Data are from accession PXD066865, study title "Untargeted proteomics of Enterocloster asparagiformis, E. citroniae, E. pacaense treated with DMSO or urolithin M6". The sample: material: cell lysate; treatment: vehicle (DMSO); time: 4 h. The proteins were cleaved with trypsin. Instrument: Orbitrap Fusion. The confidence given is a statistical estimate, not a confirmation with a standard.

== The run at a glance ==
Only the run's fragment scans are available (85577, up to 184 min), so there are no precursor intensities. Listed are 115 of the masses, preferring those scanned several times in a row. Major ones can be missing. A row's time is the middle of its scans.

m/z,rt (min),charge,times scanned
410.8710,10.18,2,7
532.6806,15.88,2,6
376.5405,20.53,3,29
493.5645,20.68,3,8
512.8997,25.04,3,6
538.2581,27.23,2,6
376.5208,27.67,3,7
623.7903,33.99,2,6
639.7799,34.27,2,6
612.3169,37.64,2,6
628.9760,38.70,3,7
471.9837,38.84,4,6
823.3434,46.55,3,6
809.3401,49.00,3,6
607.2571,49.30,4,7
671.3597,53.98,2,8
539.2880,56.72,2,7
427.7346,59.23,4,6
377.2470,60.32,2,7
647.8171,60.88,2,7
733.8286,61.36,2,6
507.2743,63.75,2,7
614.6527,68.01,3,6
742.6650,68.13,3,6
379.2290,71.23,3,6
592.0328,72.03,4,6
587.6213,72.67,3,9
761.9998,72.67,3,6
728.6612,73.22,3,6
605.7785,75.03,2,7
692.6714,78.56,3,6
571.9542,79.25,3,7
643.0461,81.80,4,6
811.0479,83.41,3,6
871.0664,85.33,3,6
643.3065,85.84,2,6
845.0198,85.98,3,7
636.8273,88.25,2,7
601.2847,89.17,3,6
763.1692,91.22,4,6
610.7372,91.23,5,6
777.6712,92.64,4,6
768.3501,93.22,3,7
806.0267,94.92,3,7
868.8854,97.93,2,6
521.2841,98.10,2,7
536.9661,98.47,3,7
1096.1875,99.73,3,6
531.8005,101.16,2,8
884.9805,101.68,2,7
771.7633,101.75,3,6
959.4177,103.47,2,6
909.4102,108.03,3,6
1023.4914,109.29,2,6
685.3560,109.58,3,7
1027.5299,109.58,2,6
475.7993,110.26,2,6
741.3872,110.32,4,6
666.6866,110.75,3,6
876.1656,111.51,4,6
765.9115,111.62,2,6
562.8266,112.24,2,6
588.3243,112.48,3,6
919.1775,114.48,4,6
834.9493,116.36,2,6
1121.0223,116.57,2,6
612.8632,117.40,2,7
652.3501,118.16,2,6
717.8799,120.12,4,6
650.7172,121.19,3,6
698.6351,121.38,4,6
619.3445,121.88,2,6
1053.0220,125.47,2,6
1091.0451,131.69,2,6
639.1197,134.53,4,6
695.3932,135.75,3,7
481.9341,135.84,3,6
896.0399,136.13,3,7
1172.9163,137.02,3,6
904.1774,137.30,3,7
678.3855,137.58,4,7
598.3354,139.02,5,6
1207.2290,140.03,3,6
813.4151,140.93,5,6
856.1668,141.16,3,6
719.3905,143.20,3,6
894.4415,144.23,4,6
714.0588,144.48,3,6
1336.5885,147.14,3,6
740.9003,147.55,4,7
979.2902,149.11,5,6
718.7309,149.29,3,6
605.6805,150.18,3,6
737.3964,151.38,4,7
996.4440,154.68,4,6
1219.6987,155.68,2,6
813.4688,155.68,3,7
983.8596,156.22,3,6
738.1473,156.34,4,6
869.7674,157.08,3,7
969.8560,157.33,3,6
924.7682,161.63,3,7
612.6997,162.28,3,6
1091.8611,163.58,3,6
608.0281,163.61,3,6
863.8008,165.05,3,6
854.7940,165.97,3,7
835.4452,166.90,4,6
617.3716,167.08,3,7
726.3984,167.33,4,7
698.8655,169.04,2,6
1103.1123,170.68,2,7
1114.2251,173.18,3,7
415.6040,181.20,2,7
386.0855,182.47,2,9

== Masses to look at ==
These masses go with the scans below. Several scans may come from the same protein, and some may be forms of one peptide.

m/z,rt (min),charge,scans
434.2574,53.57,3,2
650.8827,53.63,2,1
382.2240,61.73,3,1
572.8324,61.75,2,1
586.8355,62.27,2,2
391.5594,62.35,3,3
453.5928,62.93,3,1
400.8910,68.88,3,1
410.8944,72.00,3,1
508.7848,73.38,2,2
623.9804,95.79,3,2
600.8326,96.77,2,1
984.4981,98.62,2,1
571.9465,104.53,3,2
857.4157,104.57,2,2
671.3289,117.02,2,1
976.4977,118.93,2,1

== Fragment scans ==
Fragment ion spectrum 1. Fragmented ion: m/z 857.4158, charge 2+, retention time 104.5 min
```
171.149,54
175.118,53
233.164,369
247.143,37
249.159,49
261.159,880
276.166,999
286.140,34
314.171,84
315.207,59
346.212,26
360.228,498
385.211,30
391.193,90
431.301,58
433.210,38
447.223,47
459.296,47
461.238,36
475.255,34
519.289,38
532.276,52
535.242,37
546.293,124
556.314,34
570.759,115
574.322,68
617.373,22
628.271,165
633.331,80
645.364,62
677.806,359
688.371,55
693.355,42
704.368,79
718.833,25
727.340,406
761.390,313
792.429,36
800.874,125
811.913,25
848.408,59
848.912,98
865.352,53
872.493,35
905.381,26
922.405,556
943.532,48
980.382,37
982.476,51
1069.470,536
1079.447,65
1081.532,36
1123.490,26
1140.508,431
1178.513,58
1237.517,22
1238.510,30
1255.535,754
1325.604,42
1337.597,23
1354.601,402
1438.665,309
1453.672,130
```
Labelled peaks: 175.118 is y1, 233.164 is a2, 247.143 is int(FV), 261.159 is b2, 276.166 is y2, 286.140 is int(VDA), 314.171 is int(VVD), 346.212 is int(FVV), 360.228 is b3, 385.211 is int(VVDA), 391.193 is y3, 431.301 is a4, 433.210 is int(VDAF), 459.296 is b4, 461.238 is int(FVVD), 519.289 is y4, 535.242 is y9++, 556.314 is b5-H2O, 570.759 is y10++, 574.322 is b5, 628.271 is y11++, 633.331 is y5, 645.364 is b6, 677.806 is y12++, 704.368 is y6, 718.833 is y13-NH3++, 727.340 is y13++, 761.390 is y7, 792.429 is b7, 800.874 is y14++, 848.408 is precursor-H2O++, 848.912 is precursor-H2O++ isotope, 905.381 is y8-NH3, 922.405 is y8, 1069.470 is y9, 1123.490 is y10-NH3, 1140.508 is y10, 1178.513 is b11-NH3, 1237.517 is y11-H2O, 1238.510 is y11-NH3, 1255.535 is y11, 1354.601 is y12, 1438.665 is b13, 1453.672 is y13
Best candidate: LFVVDAFC[+58.0055]GANKDTR (confidence 90%)

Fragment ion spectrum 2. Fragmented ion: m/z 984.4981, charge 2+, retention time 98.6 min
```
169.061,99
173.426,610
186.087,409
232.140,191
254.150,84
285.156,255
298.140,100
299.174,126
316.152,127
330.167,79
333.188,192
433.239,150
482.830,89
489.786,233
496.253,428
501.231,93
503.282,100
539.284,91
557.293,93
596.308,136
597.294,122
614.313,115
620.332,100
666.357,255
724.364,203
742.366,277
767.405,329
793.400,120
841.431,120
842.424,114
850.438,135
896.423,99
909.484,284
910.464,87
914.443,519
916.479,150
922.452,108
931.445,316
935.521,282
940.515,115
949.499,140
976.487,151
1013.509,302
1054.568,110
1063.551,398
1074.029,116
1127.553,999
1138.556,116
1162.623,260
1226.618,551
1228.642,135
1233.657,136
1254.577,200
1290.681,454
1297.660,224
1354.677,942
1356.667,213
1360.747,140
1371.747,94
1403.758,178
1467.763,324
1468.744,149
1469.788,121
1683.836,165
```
Labelled peaks: 169.061 is b2-NH3, 186.087 is b2, 232.140 is y2, 285.156 is b3, 298.140 is int(VSE-H2O), 316.152 is int(VSE), 330.167 is int(SEL), 333.188 is y3, 496.253 is y4, 501.231 is b5, 596.308 is b6-H2O, 597.294 is b6-NH3, 614.313 is b6, 666.357 is y6, 724.364 is b8-H2O, 742.366 is b8, 767.405 is y7, 842.424 is y16++, 850.438 is y8-CH4SO, 896.423 is y8-H2O, 914.443 is y8, 1013.509 is y9, 1063.551 is y10-CH4SO, 1127.553 is y10, 1162.623 is y11-CH4SO, 1226.618 is y11, 1233.657 is y12-CH4SO, 1290.681 is y13-CH4SO, 1297.660 is y12, 1354.677 is y13, 1403.758 is y14-CH4SO, 1467.763 is y14, 1683.836 is y16
Best candidate: GQVSELGAVNVM[Oxidation]TGIYTGR (confidence 99%)

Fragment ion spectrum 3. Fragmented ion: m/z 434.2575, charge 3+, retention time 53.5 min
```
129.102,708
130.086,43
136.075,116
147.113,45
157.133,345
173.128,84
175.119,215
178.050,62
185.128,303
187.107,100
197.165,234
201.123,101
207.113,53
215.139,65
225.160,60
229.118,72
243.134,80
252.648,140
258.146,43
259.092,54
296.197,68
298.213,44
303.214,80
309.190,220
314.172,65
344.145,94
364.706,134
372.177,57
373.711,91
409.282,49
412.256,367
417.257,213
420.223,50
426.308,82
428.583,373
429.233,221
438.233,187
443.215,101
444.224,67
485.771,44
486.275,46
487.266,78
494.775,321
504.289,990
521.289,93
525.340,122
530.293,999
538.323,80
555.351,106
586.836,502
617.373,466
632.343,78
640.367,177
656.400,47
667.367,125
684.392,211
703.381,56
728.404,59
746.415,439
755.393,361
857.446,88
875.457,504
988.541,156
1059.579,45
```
Labelled peaks: 157.133 is int(IA-CO), 173.128 is int(LS-CO), 175.119 is y1, 185.128 is int(IA), 201.123 is int(LS), 215.139 is int(LE-CO), 225.160 is b2-NH3, 243.134 is int(LE), 252.648 is y4++, 259.092 is int(EE), 296.197 is b3-NH3, 298.213 is int(IAL), 303.214 is y2, 309.190 is y5++, 314.172 is int(ALE), 364.706 is y6-H2O++, 372.177 is int(LEE), 373.711 is y6++, 409.282 is b4-NH3, 417.257 is y3, 426.308 is b4, 428.583 is precursor-NH3+++, 438.233 is y7++, 443.215 is int(ALEE), 485.771 is y8-H2O++, 486.275 is y4-H2O, 487.266 is y4-NH3, 494.775 is y8++, 504.289 is y4, 521.289 is y9-H2O++, 530.293 is y9++, 538.323 is b5-NH3, 555.351 is b5, 586.836 is y10++, 617.373 is y5, 656.400 is a6, 667.367 is b6-NH3, 684.392 is b6, 728.404 is y6-H2O, 746.415 is y6, 857.446 is y7-H2O, 875.457 is y7, 988.541 is y8, 1059.579 is y9
Best candidate: KIALEELSNKR (confidence 99%)
Further peaks fit a co-eluting peptide: IDDLPPAK, 2+, precursor 434.74. Ions: 147.113 is y1, 229.118 is b2, 344.145 is b3, 412.256 is y4, 525.340 is y5, 640.367 is y6, 755.393 is y7

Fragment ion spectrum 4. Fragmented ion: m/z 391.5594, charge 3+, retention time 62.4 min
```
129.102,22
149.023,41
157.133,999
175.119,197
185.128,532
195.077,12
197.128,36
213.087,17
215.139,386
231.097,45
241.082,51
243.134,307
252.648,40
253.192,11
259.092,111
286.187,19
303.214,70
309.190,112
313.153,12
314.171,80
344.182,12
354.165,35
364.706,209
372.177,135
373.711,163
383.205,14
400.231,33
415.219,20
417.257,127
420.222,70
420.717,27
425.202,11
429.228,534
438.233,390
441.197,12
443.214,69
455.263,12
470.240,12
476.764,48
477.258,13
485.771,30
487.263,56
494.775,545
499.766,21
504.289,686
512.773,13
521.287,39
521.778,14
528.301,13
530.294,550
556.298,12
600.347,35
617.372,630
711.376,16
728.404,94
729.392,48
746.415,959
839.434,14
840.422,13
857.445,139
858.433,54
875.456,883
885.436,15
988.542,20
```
Relative to scan 3, this peptide measures about 128.09 Da lighter. The peaks in common include that scan's y5++, y6, y6++, y7, y7++, y8, y8++ and y9++. Moved by the same mass: scan 3's b6 to 556.298 (b5 here).
Labelled peaks: 157.133 is a2, 175.119 is y1, 185.128 is b2, 215.139 is int(LE-CO), 231.097 is int(EE-CO), 241.082 is int(EE-H2O), 243.134 is int(LE), 252.648 is y4++, 259.092 is int(EE), 286.187 is y2-NH3, 303.214 is y2, 309.190 is y5++, 314.171 is int(ALE), 354.165 is int(LEE-H2O), 364.706 is y6-H2O++, 372.177 is int(LEE), 373.711 is y6++, 400.231 is y3-NH3, 417.257 is y3, 429.228 is y7-H2O++, 438.233 is y7++, 443.214 is int(ALEE), 485.771 is y8-H2O++, 487.263 is y4-NH3, 494.775 is y8++, 504.289 is y4, 521.287 is y9-H2O++, 521.778 is y9-NH3++, 528.301 is a5, 530.294 is y9++, 556.298 is b5, 600.347 is y5-NH3, 617.372 is y5, 728.404 is y6-H2O, 729.392 is y6-NH3, 746.415 is y6, 857.445 is y7-H2O, 858.433 is y7-NH3, 875.456 is y7, 988.542 is y8
Best candidate: IALEELSNKR (confidence 99%)

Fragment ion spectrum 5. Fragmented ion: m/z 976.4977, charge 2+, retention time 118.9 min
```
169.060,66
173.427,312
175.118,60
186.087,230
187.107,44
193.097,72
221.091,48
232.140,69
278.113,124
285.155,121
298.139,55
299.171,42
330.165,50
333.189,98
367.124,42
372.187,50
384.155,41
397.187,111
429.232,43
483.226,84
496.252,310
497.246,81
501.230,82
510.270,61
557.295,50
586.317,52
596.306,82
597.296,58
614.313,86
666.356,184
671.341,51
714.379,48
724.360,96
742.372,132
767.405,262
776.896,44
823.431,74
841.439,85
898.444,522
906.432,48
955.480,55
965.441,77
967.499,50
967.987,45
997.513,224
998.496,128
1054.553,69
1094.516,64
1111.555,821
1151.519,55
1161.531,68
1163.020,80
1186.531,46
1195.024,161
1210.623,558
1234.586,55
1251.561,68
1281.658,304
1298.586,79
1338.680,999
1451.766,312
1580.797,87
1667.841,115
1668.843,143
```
Compared with scan 2, this peptide measures about 16.00 Da lighter. Recurring here: scan 2's b5, b6, b8, y2, y3, y4, y6 and y7. Shifted by that mass: that scan's y8 to 898.444, y9 to 997.513, y10 to 1111.555, y11 to 1210.623, y12 to 1281.658.
Labelled peaks: 169.060 is b2-NH3, 175.118 is y1, 186.087 is b2, 187.107 is int(VS), 232.140 is y2, 285.155 is b3, 330.165 is int(SEL), 333.189 is y3, 372.187 is b4, 429.232 is int(VSEL), 496.252 is y4, 501.230 is b5, 586.317 is a6, 596.306 is b6-H2O, 614.313 is b6, 666.356 is y6, 671.341 is b7, 714.379 is a8, 724.360 is b8-H2O, 742.372 is b8, 767.405 is y7, 823.431 is b9-H2O, 841.439 is b9, 898.444 is y8, 955.480 is b10, 967.499 is precursor-H2O++, 967.987 is precursor-NH3++, 997.513 is y9, 1054.553 is b11, 1111.555 is y10, 1210.623 is y11, 1281.658 is y12, 1338.680 is y13, 1451.766 is y14, 1580.797 is y15, 1667.841 is y16, 1668.843 is y16 isotope
Best candidate: GQVSELGAVNVMTGIYTGR (confidence 99%)

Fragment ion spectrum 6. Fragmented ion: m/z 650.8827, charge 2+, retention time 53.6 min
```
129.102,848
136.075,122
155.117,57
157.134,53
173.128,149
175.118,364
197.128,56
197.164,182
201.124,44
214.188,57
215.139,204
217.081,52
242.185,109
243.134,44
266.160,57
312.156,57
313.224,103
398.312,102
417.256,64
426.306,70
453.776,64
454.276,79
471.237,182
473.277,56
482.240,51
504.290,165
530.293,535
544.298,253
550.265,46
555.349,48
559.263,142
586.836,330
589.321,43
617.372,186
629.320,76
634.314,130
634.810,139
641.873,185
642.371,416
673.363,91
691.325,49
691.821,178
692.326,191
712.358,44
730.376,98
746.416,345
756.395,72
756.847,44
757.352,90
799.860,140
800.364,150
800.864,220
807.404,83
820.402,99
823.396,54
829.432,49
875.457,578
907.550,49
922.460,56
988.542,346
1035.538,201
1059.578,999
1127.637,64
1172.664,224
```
Same neutral mass as scan 3, in a different charge state and at about the same time. Shared peaks include scan 3's y4, y5, y6, y7, y8, y9, y9++ and y10++.
Labelled peaks: 173.128 is int(LS-CO), 175.118 is y1, 201.124 is int(LS), 214.188 is a2, 215.139 is int(LE-CO), 242.185 is b2, 243.134 is int(LE), 313.224 is b3, 398.312 is a4, 417.256 is y3, 426.306 is b4, 504.290 is y4, 530.293 is y9++, 555.349 is b5, 586.836 is y10++, 617.372 is y5, 641.873 is precursor-H2O++, 642.371 is precursor-NH3++, 746.416 is y6, 875.457 is y7, 988.542 is y8, 1059.578 is y9, 1172.664 is y10
Best candidate: KIALEELSNKR (confidence 99%)

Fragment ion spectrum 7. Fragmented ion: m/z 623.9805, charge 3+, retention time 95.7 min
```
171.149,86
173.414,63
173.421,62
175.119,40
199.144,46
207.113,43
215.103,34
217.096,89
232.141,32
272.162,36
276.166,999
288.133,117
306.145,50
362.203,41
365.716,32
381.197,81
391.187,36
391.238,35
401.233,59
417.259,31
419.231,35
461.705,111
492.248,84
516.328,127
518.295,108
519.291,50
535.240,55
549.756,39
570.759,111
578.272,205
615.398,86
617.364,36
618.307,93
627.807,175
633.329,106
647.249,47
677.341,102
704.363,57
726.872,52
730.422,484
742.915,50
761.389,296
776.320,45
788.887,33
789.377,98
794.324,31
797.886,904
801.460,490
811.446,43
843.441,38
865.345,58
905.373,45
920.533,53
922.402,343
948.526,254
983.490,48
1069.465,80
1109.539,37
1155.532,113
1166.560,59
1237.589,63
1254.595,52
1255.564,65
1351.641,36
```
Compared with scan 1, the neutral mass is about 156.10 Da heavier. The peaks in common include that scan's y4, y5, y6, y7, y8, y9, y9++ and y10++. Shifted by that mass: that scan's b2 to 417.259 (b3 here), b3 to 516.328 (b4 here), b4 to 615.398 (b5 here), b5 to 730.422 (b6 here), b6 to 801.460 (b7 here).
Labelled peaks: 171.149 is int(VV-CO), 175.119 is y1, 199.144 is int(VV), 215.103 is int(VD), 276.166 is y2, 365.716 is b6++, 381.197 is y7++, 401.233 is b7++, 417.259 is b3, 461.705 is y8++, 516.328 is b4, 519.291 is y4, 535.240 is y9++, 570.759 is y10++, 615.398 is b5, 618.307 is precursor-NH3+++, 633.329 is y5, 704.363 is y6, 730.422 is b6, 761.389 is y7, 788.887 is b14-H2O++, 789.377 is b14-NH3++, 797.886 is b14++, 801.460 is b7, 905.373 is y8-NH3, 920.533 is a8, 922.402 is y8, 948.526 is b8, 1069.465 is y9, 1109.539 is b9, 1166.560 is b10, 1237.589 is b11, 1351.641 is b12
Best candidate: RLFVVDAFC[+58.0055]GANKDTR (confidence 90%)

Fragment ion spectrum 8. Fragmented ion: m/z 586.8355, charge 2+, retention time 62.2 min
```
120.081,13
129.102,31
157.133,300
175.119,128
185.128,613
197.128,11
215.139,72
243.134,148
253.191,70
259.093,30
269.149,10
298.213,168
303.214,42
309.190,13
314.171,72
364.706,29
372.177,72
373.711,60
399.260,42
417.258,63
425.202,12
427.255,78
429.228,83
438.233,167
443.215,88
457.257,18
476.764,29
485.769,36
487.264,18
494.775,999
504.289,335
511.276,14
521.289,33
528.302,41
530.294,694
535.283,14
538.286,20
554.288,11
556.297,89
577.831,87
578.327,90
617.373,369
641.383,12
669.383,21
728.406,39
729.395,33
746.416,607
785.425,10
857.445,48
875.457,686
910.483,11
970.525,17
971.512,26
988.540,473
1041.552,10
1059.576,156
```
Same neutral mass as scan 4, in a different charge state and at about the same time. The peaks in common include that scan's y5++, y6, y6++, y7, y7++, y8, y8++ and y9++.
Labelled peaks: 157.133 is a2, 175.119 is y1, 185.128 is b2, 215.139 is int(LE-CO), 243.134 is int(LE), 259.093 is int(EE), 298.213 is b3, 303.214 is y2, 309.190 is y5++, 314.171 is int(ALE), 364.706 is y6-H2O++, 372.177 is int(LEE), 373.711 is y6++, 399.260 is a4, 417.258 is y3, 427.255 is b4, 429.228 is y7-H2O++, 438.233 is y7++, 443.215 is int(ALEE), 485.769 is y8-H2O++, 487.264 is y4-NH3, 494.775 is y8++, 504.289 is y4, 521.289 is y9-H2O++, 528.302 is a5, 530.294 is y9++, 538.286 is b5-H2O, 556.297 is b5, 577.831 is precursor-H2O++, 578.327 is precursor-NH3++, 617.373 is y5, 641.383 is a6, 669.383 is b6, 728.406 is y6-H2O, 729.395 is y6-NH3, 746.416 is y6, 857.445 is y7-H2O, 875.457 is y7, 970.525 is y8-H2O, 971.512 is y8-NH3, 988.540 is y8, 1059.576 is y9
Best candidate: IALEELSNKR (confidence 99%)

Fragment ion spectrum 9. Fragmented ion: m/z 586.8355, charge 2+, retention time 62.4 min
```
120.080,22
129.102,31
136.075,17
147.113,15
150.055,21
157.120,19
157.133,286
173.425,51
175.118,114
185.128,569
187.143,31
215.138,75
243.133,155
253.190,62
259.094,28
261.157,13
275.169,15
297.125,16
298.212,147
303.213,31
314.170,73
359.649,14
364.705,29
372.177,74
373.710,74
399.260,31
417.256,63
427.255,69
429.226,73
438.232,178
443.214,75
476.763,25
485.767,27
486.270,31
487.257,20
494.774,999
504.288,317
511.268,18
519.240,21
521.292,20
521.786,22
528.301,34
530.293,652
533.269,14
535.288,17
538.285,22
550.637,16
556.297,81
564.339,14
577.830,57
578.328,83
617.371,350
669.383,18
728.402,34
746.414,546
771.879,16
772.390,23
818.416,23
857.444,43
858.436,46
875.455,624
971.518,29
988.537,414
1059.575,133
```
Same precursor as scan 8 and at about the same time. Shared peaks include scan 8's y6, y6++, y7, y7++, y8, y8++, y9 and y9++.
Labelled peaks: 157.133 is a2, 175.118 is y1, 185.128 is b2, 215.138 is int(LE-CO), 243.133 is int(LE), 259.094 is int(EE), 298.212 is b3, 303.213 is y2, 314.170 is int(ALE), 364.705 is y6-H2O++, 372.177 is int(LEE), 373.710 is y6++, 399.260 is a4, 417.256 is y3, 427.255 is b4, 429.226 is y7-H2O++, 438.232 is y7++, 443.214 is int(ALEE), 485.767 is y8-H2O++, 486.270 is y8-H2O++ isotope, 487.257 is y4-NH3, 494.774 is y8++, 504.288 is y4, 521.292 is y9-H2O++, 528.301 is a5, 530.293 is y9++, 538.285 is b5-H2O, 556.297 is b5, 577.830 is precursor-H2O++, 617.371 is y5, 669.383 is b6, 728.402 is y6-H2O, 746.414 is y6, 857.444 is y7-H2O, 858.436 is y7-NH3, 875.455 is y7, 971.518 is y8-NH3, 988.537 is y8, 1059.575 is y9
Best candidate: IALEELSNKR (confidence 99%)

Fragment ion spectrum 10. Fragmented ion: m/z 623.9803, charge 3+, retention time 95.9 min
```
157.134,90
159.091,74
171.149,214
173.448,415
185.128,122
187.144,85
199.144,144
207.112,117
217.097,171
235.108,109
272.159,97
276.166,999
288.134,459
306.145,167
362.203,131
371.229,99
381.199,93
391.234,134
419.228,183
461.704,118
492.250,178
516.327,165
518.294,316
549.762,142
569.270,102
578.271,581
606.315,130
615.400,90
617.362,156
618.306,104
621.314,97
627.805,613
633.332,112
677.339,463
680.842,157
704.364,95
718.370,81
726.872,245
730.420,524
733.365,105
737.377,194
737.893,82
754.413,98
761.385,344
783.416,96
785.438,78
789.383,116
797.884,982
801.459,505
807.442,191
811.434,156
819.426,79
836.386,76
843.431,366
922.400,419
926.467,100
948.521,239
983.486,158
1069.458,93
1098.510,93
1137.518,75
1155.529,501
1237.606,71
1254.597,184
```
Same precursor as scan 7 and at about the same time. Recurring here: scan 7's y2, y5, y6, y7, y7++, y8, y8++ and y9.
Labelled peaks: 276.166 is y2, 381.199 is y7++, 461.704 is y8++, 516.327 is b4, 615.400 is b5, 618.306 is precursor-NH3+++, 633.332 is y5, 704.364 is y6, 730.420 is b6, 761.385 is y7, 789.383 is b14-NH3++, 797.884 is b14++, 801.459 is b7, 922.400 is y8, 948.521 is b8, 1069.458 is y9, 1237.606 is b11
Best candidate: RLFVVDAFC[+58.0055]GANKDTR (confidence 90%)

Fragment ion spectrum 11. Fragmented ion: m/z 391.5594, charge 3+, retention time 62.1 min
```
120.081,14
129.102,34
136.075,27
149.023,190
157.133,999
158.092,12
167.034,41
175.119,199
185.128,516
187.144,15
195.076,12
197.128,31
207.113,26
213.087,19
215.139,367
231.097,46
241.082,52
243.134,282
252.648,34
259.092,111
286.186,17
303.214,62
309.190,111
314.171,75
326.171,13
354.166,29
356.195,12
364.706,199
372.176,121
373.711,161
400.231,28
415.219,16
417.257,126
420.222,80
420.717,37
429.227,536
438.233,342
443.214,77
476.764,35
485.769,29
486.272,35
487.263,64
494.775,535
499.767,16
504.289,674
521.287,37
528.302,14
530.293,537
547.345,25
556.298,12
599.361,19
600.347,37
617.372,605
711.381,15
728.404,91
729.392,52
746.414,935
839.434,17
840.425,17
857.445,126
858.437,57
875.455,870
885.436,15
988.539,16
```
Same precursor as scan 4 and at about the same time. The peaks in common include scan 4's y5++, y6, y6++, y7, y7++, y8, y8++ and y9++.
Labelled peaks: 157.133 is a2, 158.092 is y1-NH3, 175.119 is y1, 185.128 is b2, 215.139 is int(LE-CO), 231.097 is int(EE-CO), 241.082 is int(EE-H2O), 243.134 is int(LE), 252.648 is y4++, 259.092 is int(EE), 286.186 is y2-NH3, 303.214 is y2, 309.190 is y5++, 314.171 is int(ALE), 354.166 is int(LEE-H2O), 364.706 is y6-H2O++, 372.176 is int(LEE), 373.711 is y6++, 400.231 is y3-NH3, 417.257 is y3, 429.227 is y7-H2O++, 438.233 is y7++, 443.214 is int(ALEE), 485.769 is y8-H2O++, 486.272 is y8-H2O++ isotope, 487.263 is y4-NH3, 494.775 is y8++, 504.289 is y4, 521.287 is y9-H2O++, 528.302 is a5, 530.293 is y9++, 556.298 is b5, 599.361 is y5-H2O, 600.347 is y5-NH3, 617.372 is y5, 728.404 is y6-H2O, 729.392 is y6-NH3, 746.414 is y6, 857.445 is y7-H2O, 858.437 is y7-NH3, 875.455 is y7, 988.539 is y8
Best candidate: IALEELSNKR (confidence 99%)

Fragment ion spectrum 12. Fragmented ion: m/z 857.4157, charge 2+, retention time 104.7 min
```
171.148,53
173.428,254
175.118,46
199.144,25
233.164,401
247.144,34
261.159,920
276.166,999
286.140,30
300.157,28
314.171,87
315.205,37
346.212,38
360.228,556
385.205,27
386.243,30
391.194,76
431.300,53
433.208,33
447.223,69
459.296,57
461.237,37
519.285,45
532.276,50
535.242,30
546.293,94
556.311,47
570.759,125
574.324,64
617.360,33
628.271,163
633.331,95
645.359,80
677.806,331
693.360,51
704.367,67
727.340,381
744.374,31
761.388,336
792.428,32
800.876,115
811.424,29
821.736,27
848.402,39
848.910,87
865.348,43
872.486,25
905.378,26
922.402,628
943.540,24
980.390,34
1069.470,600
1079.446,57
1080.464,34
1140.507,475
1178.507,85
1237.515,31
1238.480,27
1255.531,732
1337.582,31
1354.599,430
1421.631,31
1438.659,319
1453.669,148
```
The same precursor as scan 1 and at about the same time. The peaks in common include scan 1's y10++, y11, y11++, y12, y12++, y13, y13++ and y14++.
Labelled peaks: 171.148 is int(VV-CO), 175.118 is y1, 199.144 is int(VV), 233.164 is a2, 247.144 is int(FV), 261.159 is b2, 276.166 is y2, 286.140 is int(VDA), 314.171 is int(VVD), 346.212 is int(FVV), 360.228 is b3, 385.205 is int(VVDA), 391.194 is y3, 431.300 is a4, 433.208 is int(VDAF), 459.296 is b4, 461.237 is int(FVVD), 519.285 is y4, 535.242 is y9++, 556.311 is b5-H2O, 570.759 is y10++, 574.324 is b5, 617.360 is a6, 628.271 is y11++, 633.331 is y5, 645.359 is b6, 677.806 is y12++, 704.367 is y6, 727.340 is y13++, 761.388 is y7, 792.428 is b7, 800.876 is y14++, 848.402 is precursor-H2O++, 848.910 is precursor-NH3++, 905.378 is y8-NH3, 922.402 is y8, 1069.470 is y9, 1140.507 is y10, 1178.507 is b11-NH3, 1237.515 is y11-H2O, 1255.531 is y11, 1337.582 is y12-NH3, 1354.599 is y12, 1421.631 is b13-NH3, 1438.659 is b13, 1453.669 is y13
Best candidate: LFVVDAFC[+58.0055]GANKDTR (confidence 90%)

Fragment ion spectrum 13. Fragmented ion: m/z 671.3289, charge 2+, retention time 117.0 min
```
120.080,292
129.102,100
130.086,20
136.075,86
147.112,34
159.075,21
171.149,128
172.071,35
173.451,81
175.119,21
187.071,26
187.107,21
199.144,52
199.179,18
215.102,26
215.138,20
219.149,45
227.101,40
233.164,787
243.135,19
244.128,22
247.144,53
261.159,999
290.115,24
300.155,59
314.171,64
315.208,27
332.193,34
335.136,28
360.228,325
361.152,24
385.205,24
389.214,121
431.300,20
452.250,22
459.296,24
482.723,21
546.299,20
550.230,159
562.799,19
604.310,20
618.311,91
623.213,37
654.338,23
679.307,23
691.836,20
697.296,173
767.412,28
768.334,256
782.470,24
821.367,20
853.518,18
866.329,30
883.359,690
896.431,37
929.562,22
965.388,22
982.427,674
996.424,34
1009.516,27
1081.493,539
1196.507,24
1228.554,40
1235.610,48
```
Compared with scan 12, the neutral mass is about 372.17 Da lighter. The peaks in common include scan 12's b2, b3 and b4. Shifted by that mass: that scan's y4 to 147.112 (y1 here), y6 to 332.193 (y3 here), y7 to 389.214 (y4 here), y8 to 550.230 (y5 here), y9 to 697.296 (y6 here).
Labelled peaks: 120.080 is imm(F), 129.102 is y1-H2O, 130.086 is y1-NH3, 147.112 is y1, 159.075 is int(DA-CO), 171.149 is int(VV-CO), 187.071 is int(DA), 187.107 is int(VD-CO), 199.144 is int(VV), 215.102 is int(VD), 219.149 is int(FV-CO), 233.164 is a2, 244.128 is y2-NH3, 247.144 is int(FV), 261.159 is b2, 314.171 is int(VVD), 332.193 is y3, 360.228 is b3, 385.205 is int(VVDA), 389.214 is y4, 431.300 is a4, 459.296 is b4, 550.230 is y5, 697.296 is y6, 768.334 is y7, 866.329 is y8-NH3, 883.359 is y8, 982.427 is y9, 1081.493 is b10, 1228.554 is y11
Best candidate: LFVVDAFC[+58.0055]GANK (confidence 90%)

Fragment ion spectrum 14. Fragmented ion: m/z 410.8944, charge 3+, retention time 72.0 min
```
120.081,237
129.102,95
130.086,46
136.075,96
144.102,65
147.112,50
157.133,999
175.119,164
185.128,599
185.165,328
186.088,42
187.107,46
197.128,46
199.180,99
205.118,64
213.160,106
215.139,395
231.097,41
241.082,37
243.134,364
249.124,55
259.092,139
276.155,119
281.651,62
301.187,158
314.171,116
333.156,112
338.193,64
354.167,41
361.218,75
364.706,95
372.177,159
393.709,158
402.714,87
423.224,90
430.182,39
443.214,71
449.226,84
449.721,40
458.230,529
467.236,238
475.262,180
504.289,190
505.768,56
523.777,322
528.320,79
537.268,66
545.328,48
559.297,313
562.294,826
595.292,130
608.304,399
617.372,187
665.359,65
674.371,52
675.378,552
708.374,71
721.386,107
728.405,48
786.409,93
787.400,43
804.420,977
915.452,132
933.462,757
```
Against scan 8, this peptide measures about 58.00 Da heavier. The peaks in common include that scan's b2 and y1. Shifted by that mass, divided by the ion's charge: that scan's y2 to 361.218, y3 to 475.262, y4 to 562.294, y5 to 675.378, y5++ to 338.193.
Labelled peaks: 157.133 is a2, 175.119 is y1, 185.128 is b2, 215.139 is int(LE-CO), 231.097 is int(EE-CO), 241.082 is int(EE-H2O), 243.134 is int(LE), 259.092 is int(EE), 281.651 is y4++, 314.171 is int(ALE), 338.193 is y5++, 354.167 is int(LEE-H2O), 361.218 is y2, 372.177 is int(LEE), 393.709 is y6-H2O++, 402.714 is y6++, 443.214 is int(ALEE), 467.236 is y7++, 475.262 is y3, 523.777 is y8++, 559.297 is y9++, 562.294 is y4, 675.378 is y5, 786.409 is y6-H2O, 787.400 is y6-NH3, 804.420 is y6, 915.452 is y7-H2O, 933.462 is y7
Best candidate: IALEELSNK[Carboxymethyl]R (confidence 75%)

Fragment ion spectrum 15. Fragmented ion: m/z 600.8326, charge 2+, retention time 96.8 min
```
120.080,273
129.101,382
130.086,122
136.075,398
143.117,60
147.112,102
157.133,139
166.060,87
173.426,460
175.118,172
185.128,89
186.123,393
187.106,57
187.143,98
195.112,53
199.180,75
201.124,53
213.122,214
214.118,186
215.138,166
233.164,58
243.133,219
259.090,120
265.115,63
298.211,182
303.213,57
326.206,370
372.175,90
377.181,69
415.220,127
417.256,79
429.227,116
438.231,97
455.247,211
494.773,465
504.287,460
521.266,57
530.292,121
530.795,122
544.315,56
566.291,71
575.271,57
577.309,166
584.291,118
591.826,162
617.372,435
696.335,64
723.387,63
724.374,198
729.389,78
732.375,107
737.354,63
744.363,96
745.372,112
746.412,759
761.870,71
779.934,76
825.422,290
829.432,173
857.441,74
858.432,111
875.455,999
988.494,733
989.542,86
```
Relative to scan 8, the neutral mass is about 27.99 Da heavier. Recurring here: that scan's y3, y4, y5, y6, y7, y7++, y8++ and y9++. Shifted by that mass: that scan's b2 to 213.122, b3 to 326.206, b4 to 455.247, b5 to 584.291.
Labelled peaks: 175.118 is y1, 185.128 is a2, 195.112 is b2-H2O, 201.124 is int(LS), 213.122 is b2, 215.138 is int(LE-CO), 243.133 is int(LE), 259.090 is int(EE), 298.211 is a3, 303.213 is y2, 326.206 is b3, 372.175 is int(LEE), 417.256 is y3, 429.227 is y7-H2O++, 438.231 is y7++, 455.247 is b4, 494.773 is y8++, 504.287 is y4, 530.292 is y9++, 530.795 is y9++ isotope, 584.291 is b5, 591.826 is precursor-H2O++, 617.372 is y5, 729.389 is y6-NH3, 746.412 is y6, 857.441 is y7-H2O, 858.432 is y7-NH3, 875.455 is y7
Best candidate: [Formyl]-IALEELSNKR (confidence 90%)

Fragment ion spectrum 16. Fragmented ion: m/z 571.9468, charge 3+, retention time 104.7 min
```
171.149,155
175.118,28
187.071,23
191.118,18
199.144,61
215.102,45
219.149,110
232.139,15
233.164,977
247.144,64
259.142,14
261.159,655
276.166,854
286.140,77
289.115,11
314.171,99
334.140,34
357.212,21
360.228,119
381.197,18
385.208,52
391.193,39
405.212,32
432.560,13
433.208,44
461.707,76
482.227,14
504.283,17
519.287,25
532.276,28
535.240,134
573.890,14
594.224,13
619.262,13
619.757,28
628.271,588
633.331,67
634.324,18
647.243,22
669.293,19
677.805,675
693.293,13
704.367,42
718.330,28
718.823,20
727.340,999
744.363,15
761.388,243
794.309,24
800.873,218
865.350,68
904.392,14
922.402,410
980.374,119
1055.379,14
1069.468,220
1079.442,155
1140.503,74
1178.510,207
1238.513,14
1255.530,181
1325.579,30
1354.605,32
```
Same neutral mass as scan 1, at another charge and at about the same time. The peaks in common include that scan's y9++, y10, y11, y11++, y12, y12++, y13++ and y14++.
Labelled peaks: 171.149 is int(VV-CO), 175.118 is y1, 187.071 is int(DA), 199.144 is int(VV), 215.102 is int(VD), 219.149 is int(FV-CO), 233.164 is a2, 247.144 is int(FV), 259.142 is y2-NH3, 261.159 is b2, 276.166 is y2, 286.140 is int(VDA), 314.171 is int(VVD), 334.140 is int(DAF), 360.228 is b3, 381.197 is y7++, 385.208 is int(VVDA), 391.193 is y3, 433.208 is int(VDAF), 461.707 is y8++, 519.287 is y4, 535.240 is y9++, 619.262 is y11-H2O++, 619.757 is y11-NH3++, 628.271 is y11++, 633.331 is y5, 669.293 is y12-NH3++, 677.805 is y12++, 704.367 is y6, 718.330 is y13-H2O++, 718.823 is y13-NH3++, 727.340 is y13++, 744.363 is y7-NH3, 761.388 is y7, 800.873 is y14++, 904.392 is y8-H2O, 922.402 is y8, 1069.468 is y9, 1140.503 is y10, 1178.510 is b11-NH3, 1238.513 is y11-NH3, 1255.530 is y11, 1354.605 is y12
Best candidate: LFVVDAFC[+58.0055]GANKDTR (confidence 90%)

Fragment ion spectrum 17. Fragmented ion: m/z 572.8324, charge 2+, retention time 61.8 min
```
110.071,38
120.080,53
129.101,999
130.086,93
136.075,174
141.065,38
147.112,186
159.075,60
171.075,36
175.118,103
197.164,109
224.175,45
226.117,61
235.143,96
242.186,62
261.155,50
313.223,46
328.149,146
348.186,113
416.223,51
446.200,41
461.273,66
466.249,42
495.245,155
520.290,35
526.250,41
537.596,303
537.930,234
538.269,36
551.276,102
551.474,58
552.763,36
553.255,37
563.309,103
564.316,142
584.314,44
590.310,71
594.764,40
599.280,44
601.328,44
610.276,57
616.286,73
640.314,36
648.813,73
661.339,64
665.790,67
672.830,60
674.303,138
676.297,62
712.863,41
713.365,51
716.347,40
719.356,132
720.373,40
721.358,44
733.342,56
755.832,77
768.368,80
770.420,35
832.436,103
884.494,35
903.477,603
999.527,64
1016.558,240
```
Against scan 3, this peptide measures about 156.10 Da lighter. Shifted by that mass: that scan's y2 to 147.112 (y1 here), y3 to 261.155 (y2 here), y4 to 348.186 (y3 here), y5 to 461.273 (y4 here), y6 to 590.310 (y5 here).
Labelled peaks: 129.101 is y1-H2O, 130.086 is y1-NH3, 147.112 is y1, 224.175 is b2-H2O, 242.186 is b2, 261.155 is y2, 313.223 is b3, 348.186 is y3, 461.273 is y4, 564.316 is precursor-NH3++, 590.310 is y5, 719.356 is y6, 832.436 is y7, 884.494 is b8, 903.477 is y8, 999.527 is y9-NH3, 1016.558 is y9
Best candidate: KIALEELSNK (confidence 99%)

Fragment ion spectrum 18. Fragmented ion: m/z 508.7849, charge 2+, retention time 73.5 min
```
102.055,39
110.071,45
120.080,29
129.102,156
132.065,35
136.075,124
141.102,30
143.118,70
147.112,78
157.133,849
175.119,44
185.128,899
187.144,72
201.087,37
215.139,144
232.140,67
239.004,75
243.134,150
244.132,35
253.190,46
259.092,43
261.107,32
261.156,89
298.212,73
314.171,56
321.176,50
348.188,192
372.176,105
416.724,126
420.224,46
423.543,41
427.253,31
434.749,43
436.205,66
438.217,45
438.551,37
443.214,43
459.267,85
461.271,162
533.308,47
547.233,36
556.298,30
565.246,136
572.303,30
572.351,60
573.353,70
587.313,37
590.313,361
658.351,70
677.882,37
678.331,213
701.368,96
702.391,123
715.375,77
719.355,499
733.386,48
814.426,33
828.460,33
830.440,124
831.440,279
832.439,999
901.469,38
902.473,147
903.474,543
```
Relative to scan 17, the neutral mass is about 128.10 Da lighter. Shared peaks include scan 17's y1, y2, y3, y4, y5, y6, y7 and y8. Moved by the same mass: scan 17's b3 to 185.128 (b2 here).
Labelled peaks: 102.055 is imm(E), 129.102 is y1-H2O, 147.112 is y1, 157.133 is a2, 185.128 is b2, 215.139 is int(LE-CO), 243.134 is int(LE), 244.132 is y2-NH3, 259.092 is int(EE), 261.156 is y2, 298.212 is b3, 314.171 is int(ALE), 348.188 is y3, 372.176 is int(LEE), 416.724 is y7++, 427.253 is b4, 443.214 is int(ALEE), 461.271 is y4, 556.298 is b5, 572.303 is y5-H2O, 590.313 is y5, 719.355 is y6, 814.426 is y7-H2O, 832.439 is y7, 903.474 is y8
Best candidate: IALEELSNK (confidence 99%)

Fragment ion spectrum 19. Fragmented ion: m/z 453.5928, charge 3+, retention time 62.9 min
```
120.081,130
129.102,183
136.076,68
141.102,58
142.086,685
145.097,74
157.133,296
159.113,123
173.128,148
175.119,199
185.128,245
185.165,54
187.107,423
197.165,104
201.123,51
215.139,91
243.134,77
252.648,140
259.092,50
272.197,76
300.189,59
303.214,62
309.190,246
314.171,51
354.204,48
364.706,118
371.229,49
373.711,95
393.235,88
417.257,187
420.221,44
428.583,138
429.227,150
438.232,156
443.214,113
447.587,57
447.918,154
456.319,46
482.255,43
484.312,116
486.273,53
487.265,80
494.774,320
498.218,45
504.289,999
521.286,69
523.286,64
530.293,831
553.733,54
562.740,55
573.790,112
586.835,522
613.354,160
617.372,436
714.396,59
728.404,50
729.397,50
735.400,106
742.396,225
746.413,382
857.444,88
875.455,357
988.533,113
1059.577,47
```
Against scan 6, this peptide measures about 58.01 Da heavier. The peaks in common include scan 6's y4, y5, y6, y7, y8, y9, y9++ and y10++. Moved by the same mass: scan 6's b2 to 300.189, b3 to 371.229, b4 to 484.312, b5 to 613.354.
Labelled peaks: 142.086 is b2-NH3++, 157.133 is int(IA-CO), 159.113 is a1, 173.128 is int(LS-CO), 175.119 is y1, 185.128 is int(IA), 201.123 is int(LS), 215.139 is int(LE-CO), 243.134 is int(LE), 252.648 is y4++, 259.092 is int(EE), 272.197 is a2, 300.189 is b2, 303.214 is y2, 309.190 is y5++, 314.171 is int(ALE), 354.204 is b3-NH3, 364.706 is y6-H2O++, 371.229 is b3, 373.711 is y6++, 417.257 is y3, 429.227 is y7-H2O++, 438.232 is y7++, 443.214 is int(ALEE), 447.587 is precursor-H2O+++, 447.918 is precursor-NH3+++, 456.319 is a4, 484.312 is b4, 486.273 is y4-H2O, 487.265 is y4-NH3, 494.774 is y8++, 504.289 is y4, 521.286 is y9-H2O++, 530.293 is y9++, 586.835 is y10++, 613.354 is b5, 617.372 is y5, 728.404 is y6-H2O, 742.396 is b6, 746.413 is y6, 857.444 is y7-H2O, 875.455 is y7, 988.533 is y8, 1059.577 is y9
Best candidate: K[Carboxymethyl]IALEELSNKR (confidence 75%)

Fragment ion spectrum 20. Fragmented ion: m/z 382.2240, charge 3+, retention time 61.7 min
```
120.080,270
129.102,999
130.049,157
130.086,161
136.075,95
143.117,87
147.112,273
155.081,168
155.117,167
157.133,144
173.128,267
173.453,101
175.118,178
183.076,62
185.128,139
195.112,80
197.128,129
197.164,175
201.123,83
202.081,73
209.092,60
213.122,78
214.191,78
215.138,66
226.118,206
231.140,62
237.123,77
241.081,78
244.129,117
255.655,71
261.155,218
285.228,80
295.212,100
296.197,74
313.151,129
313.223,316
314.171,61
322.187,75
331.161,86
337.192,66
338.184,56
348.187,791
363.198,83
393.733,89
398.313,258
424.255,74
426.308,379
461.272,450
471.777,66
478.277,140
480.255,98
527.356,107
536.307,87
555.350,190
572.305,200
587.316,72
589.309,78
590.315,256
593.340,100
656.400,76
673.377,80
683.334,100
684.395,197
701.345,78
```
Same neutral mass as scan 17, in a different charge state and at about the same time. Recurring here: scan 17's b3, y1, y2, y3, y4 and y5.
Labelled peaks: 129.102 is y1-H2O, 130.086 is y1-NH3, 147.112 is y1, 157.133 is int(IA-CO), 173.128 is int(LS-CO), 185.128 is int(IA), 201.123 is int(LS), 202.081 is int(SN), 214.191 is a2, 231.140 is y4++, 244.129 is y2-NH3, 261.155 is y2, 285.228 is a3, 295.212 is b3-H2O, 296.197 is b3-NH3, 313.223 is b3, 314.171 is int(ALE), 331.161 is y3-NH3, 348.187 is y3, 398.313 is a4, 426.308 is b4, 461.272 is y4, 527.356 is a5, 555.350 is b5, 572.305 is y5-H2O, 590.315 is y5, 656.400 is a6, 684.395 is b6, 701.345 is y6-H2O
Best candidate: KIALEELSNK (confidence 99%)

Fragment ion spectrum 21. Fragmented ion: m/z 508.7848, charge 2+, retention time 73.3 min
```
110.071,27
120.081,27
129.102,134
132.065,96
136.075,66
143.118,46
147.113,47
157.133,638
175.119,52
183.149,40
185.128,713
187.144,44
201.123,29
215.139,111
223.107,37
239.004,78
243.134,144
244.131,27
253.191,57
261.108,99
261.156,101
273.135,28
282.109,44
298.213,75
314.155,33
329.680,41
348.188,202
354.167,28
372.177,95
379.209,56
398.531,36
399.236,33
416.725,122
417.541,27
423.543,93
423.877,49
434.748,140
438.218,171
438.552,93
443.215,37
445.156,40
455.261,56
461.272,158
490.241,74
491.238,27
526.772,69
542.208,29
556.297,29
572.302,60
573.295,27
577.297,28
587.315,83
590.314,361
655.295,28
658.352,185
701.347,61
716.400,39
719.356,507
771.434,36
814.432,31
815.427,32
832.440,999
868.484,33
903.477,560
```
The same precursor as scan 18 and at about the same time. Shared peaks include scan 18's y2, y3, y4, y5, y6, y7, y7++ and y8.
Labelled peaks: 129.102 is y1-H2O, 147.113 is y1, 157.133 is a2, 185.128 is b2, 201.123 is int(LS), 215.139 is int(LE-CO), 243.134 is int(LE), 244.131 is y2-NH3, 261.156 is y2, 298.213 is b3, 348.188 is y3, 354.167 is int(LEE-H2O), 372.177 is int(LEE), 416.725 is y7++, 443.215 is int(ALEE), 461.272 is y4, 556.297 is b5, 572.302 is y5-H2O, 590.314 is y5, 701.347 is y6-H2O, 719.356 is y6, 814.432 is y7-H2O, 832.440 is y7, 903.477 is y8
Best candidate: IALEELSNK (confidence 99%)

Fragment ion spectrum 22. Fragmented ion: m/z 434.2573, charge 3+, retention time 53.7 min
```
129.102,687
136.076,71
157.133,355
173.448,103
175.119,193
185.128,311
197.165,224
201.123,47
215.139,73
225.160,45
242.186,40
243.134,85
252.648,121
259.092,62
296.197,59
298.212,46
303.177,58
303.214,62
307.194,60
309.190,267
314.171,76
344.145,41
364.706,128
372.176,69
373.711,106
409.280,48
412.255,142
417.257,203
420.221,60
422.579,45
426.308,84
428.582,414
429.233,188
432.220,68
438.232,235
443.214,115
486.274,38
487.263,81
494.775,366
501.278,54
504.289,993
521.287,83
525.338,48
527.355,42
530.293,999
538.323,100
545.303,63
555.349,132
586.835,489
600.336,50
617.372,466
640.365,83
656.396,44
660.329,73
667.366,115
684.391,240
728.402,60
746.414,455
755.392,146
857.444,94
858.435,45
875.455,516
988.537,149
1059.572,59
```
The same precursor as scan 3 and at about the same time. The peaks in common include that scan's y6++, y7, y7++, y8, y8++, y9, y9++ and y10++.
Labelled peaks: 157.133 is int(IA-CO), 175.119 is y1, 185.128 is int(IA), 201.123 is int(LS), 215.139 is int(LE-CO), 225.160 is b2-NH3, 242.186 is b2, 243.134 is int(LE), 252.648 is y4++, 259.092 is int(EE), 296.197 is b3-NH3, 298.212 is int(IAL), 303.214 is y2, 309.190 is y5++, 314.171 is int(ALE), 364.706 is y6-H2O++, 372.176 is int(LEE), 373.711 is y6++, 409.280 is b4-NH3, 417.257 is y3, 426.308 is b4, 428.582 is precursor-NH3+++, 438.232 is y7++, 443.214 is int(ALEE), 486.274 is y4-H2O, 487.263 is y4-NH3, 494.775 is y8++, 504.289 is y4, 521.287 is y9-H2O++, 527.355 is a5, 530.293 is y9++, 538.323 is b5-NH3, 555.349 is b5, 586.835 is y10++, 617.372 is y5, 656.396 is a6, 667.366 is b6-NH3, 684.391 is b6, 728.402 is y6-H2O, 746.414 is y6, 857.444 is y7-H2O, 858.435 is y7-NH3, 875.455 is y7, 988.537 is y8, 1059.572 is y9
Best candidate: KIALEELSNKR (confidence 99%)
Further peaks fit a co-eluting peptide: IDDLPPAK, 2+, precursor 434.74. Ions: 344.145 is b3, 412.255 is y4, 525.338 is y5, 640.365 is y6, 755.392 is y7

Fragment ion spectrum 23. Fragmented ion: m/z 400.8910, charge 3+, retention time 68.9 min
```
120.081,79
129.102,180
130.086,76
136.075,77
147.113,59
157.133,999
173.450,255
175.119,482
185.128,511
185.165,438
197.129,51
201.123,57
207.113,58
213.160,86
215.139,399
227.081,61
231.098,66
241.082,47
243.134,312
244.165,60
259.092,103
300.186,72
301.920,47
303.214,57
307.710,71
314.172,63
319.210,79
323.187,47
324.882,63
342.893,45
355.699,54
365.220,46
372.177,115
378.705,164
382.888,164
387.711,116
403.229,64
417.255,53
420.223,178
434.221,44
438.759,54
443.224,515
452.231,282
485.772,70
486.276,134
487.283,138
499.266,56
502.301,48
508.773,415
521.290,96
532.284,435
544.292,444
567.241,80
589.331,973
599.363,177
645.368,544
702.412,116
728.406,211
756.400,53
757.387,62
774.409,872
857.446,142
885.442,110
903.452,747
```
Same neutral mass as scan 15, at another charge, but 28 min earlier. A modification may sit on another residue here, which would move the fragments between the two sites. Recurring here: that scan's y1, y2 and y3.
Labelled peaks: 157.133 is a2, 175.119 is y1, 185.128 is b2, 215.139 is int(LE-CO), 231.098 is int(EE-CO), 241.082 is int(EE-H2O), 243.134 is int(LE), 259.092 is int(EE), 303.214 is y2, 314.172 is int(ALE), 323.187 is y5++, 372.177 is int(LEE), 378.705 is y6-H2O++, 387.711 is y6++, 417.255 is y3, 443.224 is y7-H2O++, 452.231 is y7++, 508.773 is y8++, 532.284 is y4, 544.292 is y9++, 645.368 is y5, 756.400 is y6-H2O, 757.387 is y6-NH3, 774.409 is y6, 885.442 is y7-H2O, 903.452 is y7
Best candidate: IALEELS[Formyl]NKR (confidence 90%)

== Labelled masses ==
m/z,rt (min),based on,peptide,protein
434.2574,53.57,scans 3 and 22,KIALEELSNKR,pckA
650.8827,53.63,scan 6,KIALEELSNKR,pckA
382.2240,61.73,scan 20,KIALEELSNK,pckA
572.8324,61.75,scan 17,KIALEELSNK,pckA
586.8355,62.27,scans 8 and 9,IALEELSNKR,pckA
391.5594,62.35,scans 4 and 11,IALEELSNKR,pckA
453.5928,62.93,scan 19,K[Carboxymethyl]IALEELSNKR (uncertain),"pckA, if the peptide is right"
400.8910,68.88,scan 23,IALEELS[Formyl]NKR,pckA
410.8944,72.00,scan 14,IALEELSNK[Carboxymethyl]R (uncertain),"pckA, if the peptide is right"
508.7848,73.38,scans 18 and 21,IALEELSNK,pckA
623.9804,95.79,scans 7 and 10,RLFVVDAFC[+58.0055]GANKDTR,pckA
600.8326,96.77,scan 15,[Formyl]-IALEELSNKR,pckA
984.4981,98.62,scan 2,GQVSELGAVNVM[Oxidation]TGIYTGR,pckA
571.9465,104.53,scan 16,LFVVDAFC[+58.0055]GANKDTR,pckA
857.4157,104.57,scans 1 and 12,LFVVDAFC[+58.0055]GANKDTR,pckA
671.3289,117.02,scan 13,LFVVDAFC[+58.0055]GANK,pckA
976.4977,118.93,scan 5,GQVSELGAVNVMTGIYTGR,pckA

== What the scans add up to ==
- Scans 1, 2, 3, 4, 5, 6, 7, 8, 9, 10, 11, 12, 13, 15, 16, 17, 18, 20, 21, 22 and 23: 8 peptides of Phosphoenolpyruvate carboxykinase (ATP) (pckA, A0A3E2VHP9, Enterocloster citroniae). These scans cover residues 41-59 and 100-125 of its 534 residues. Scans 14 and 19 may belong here too.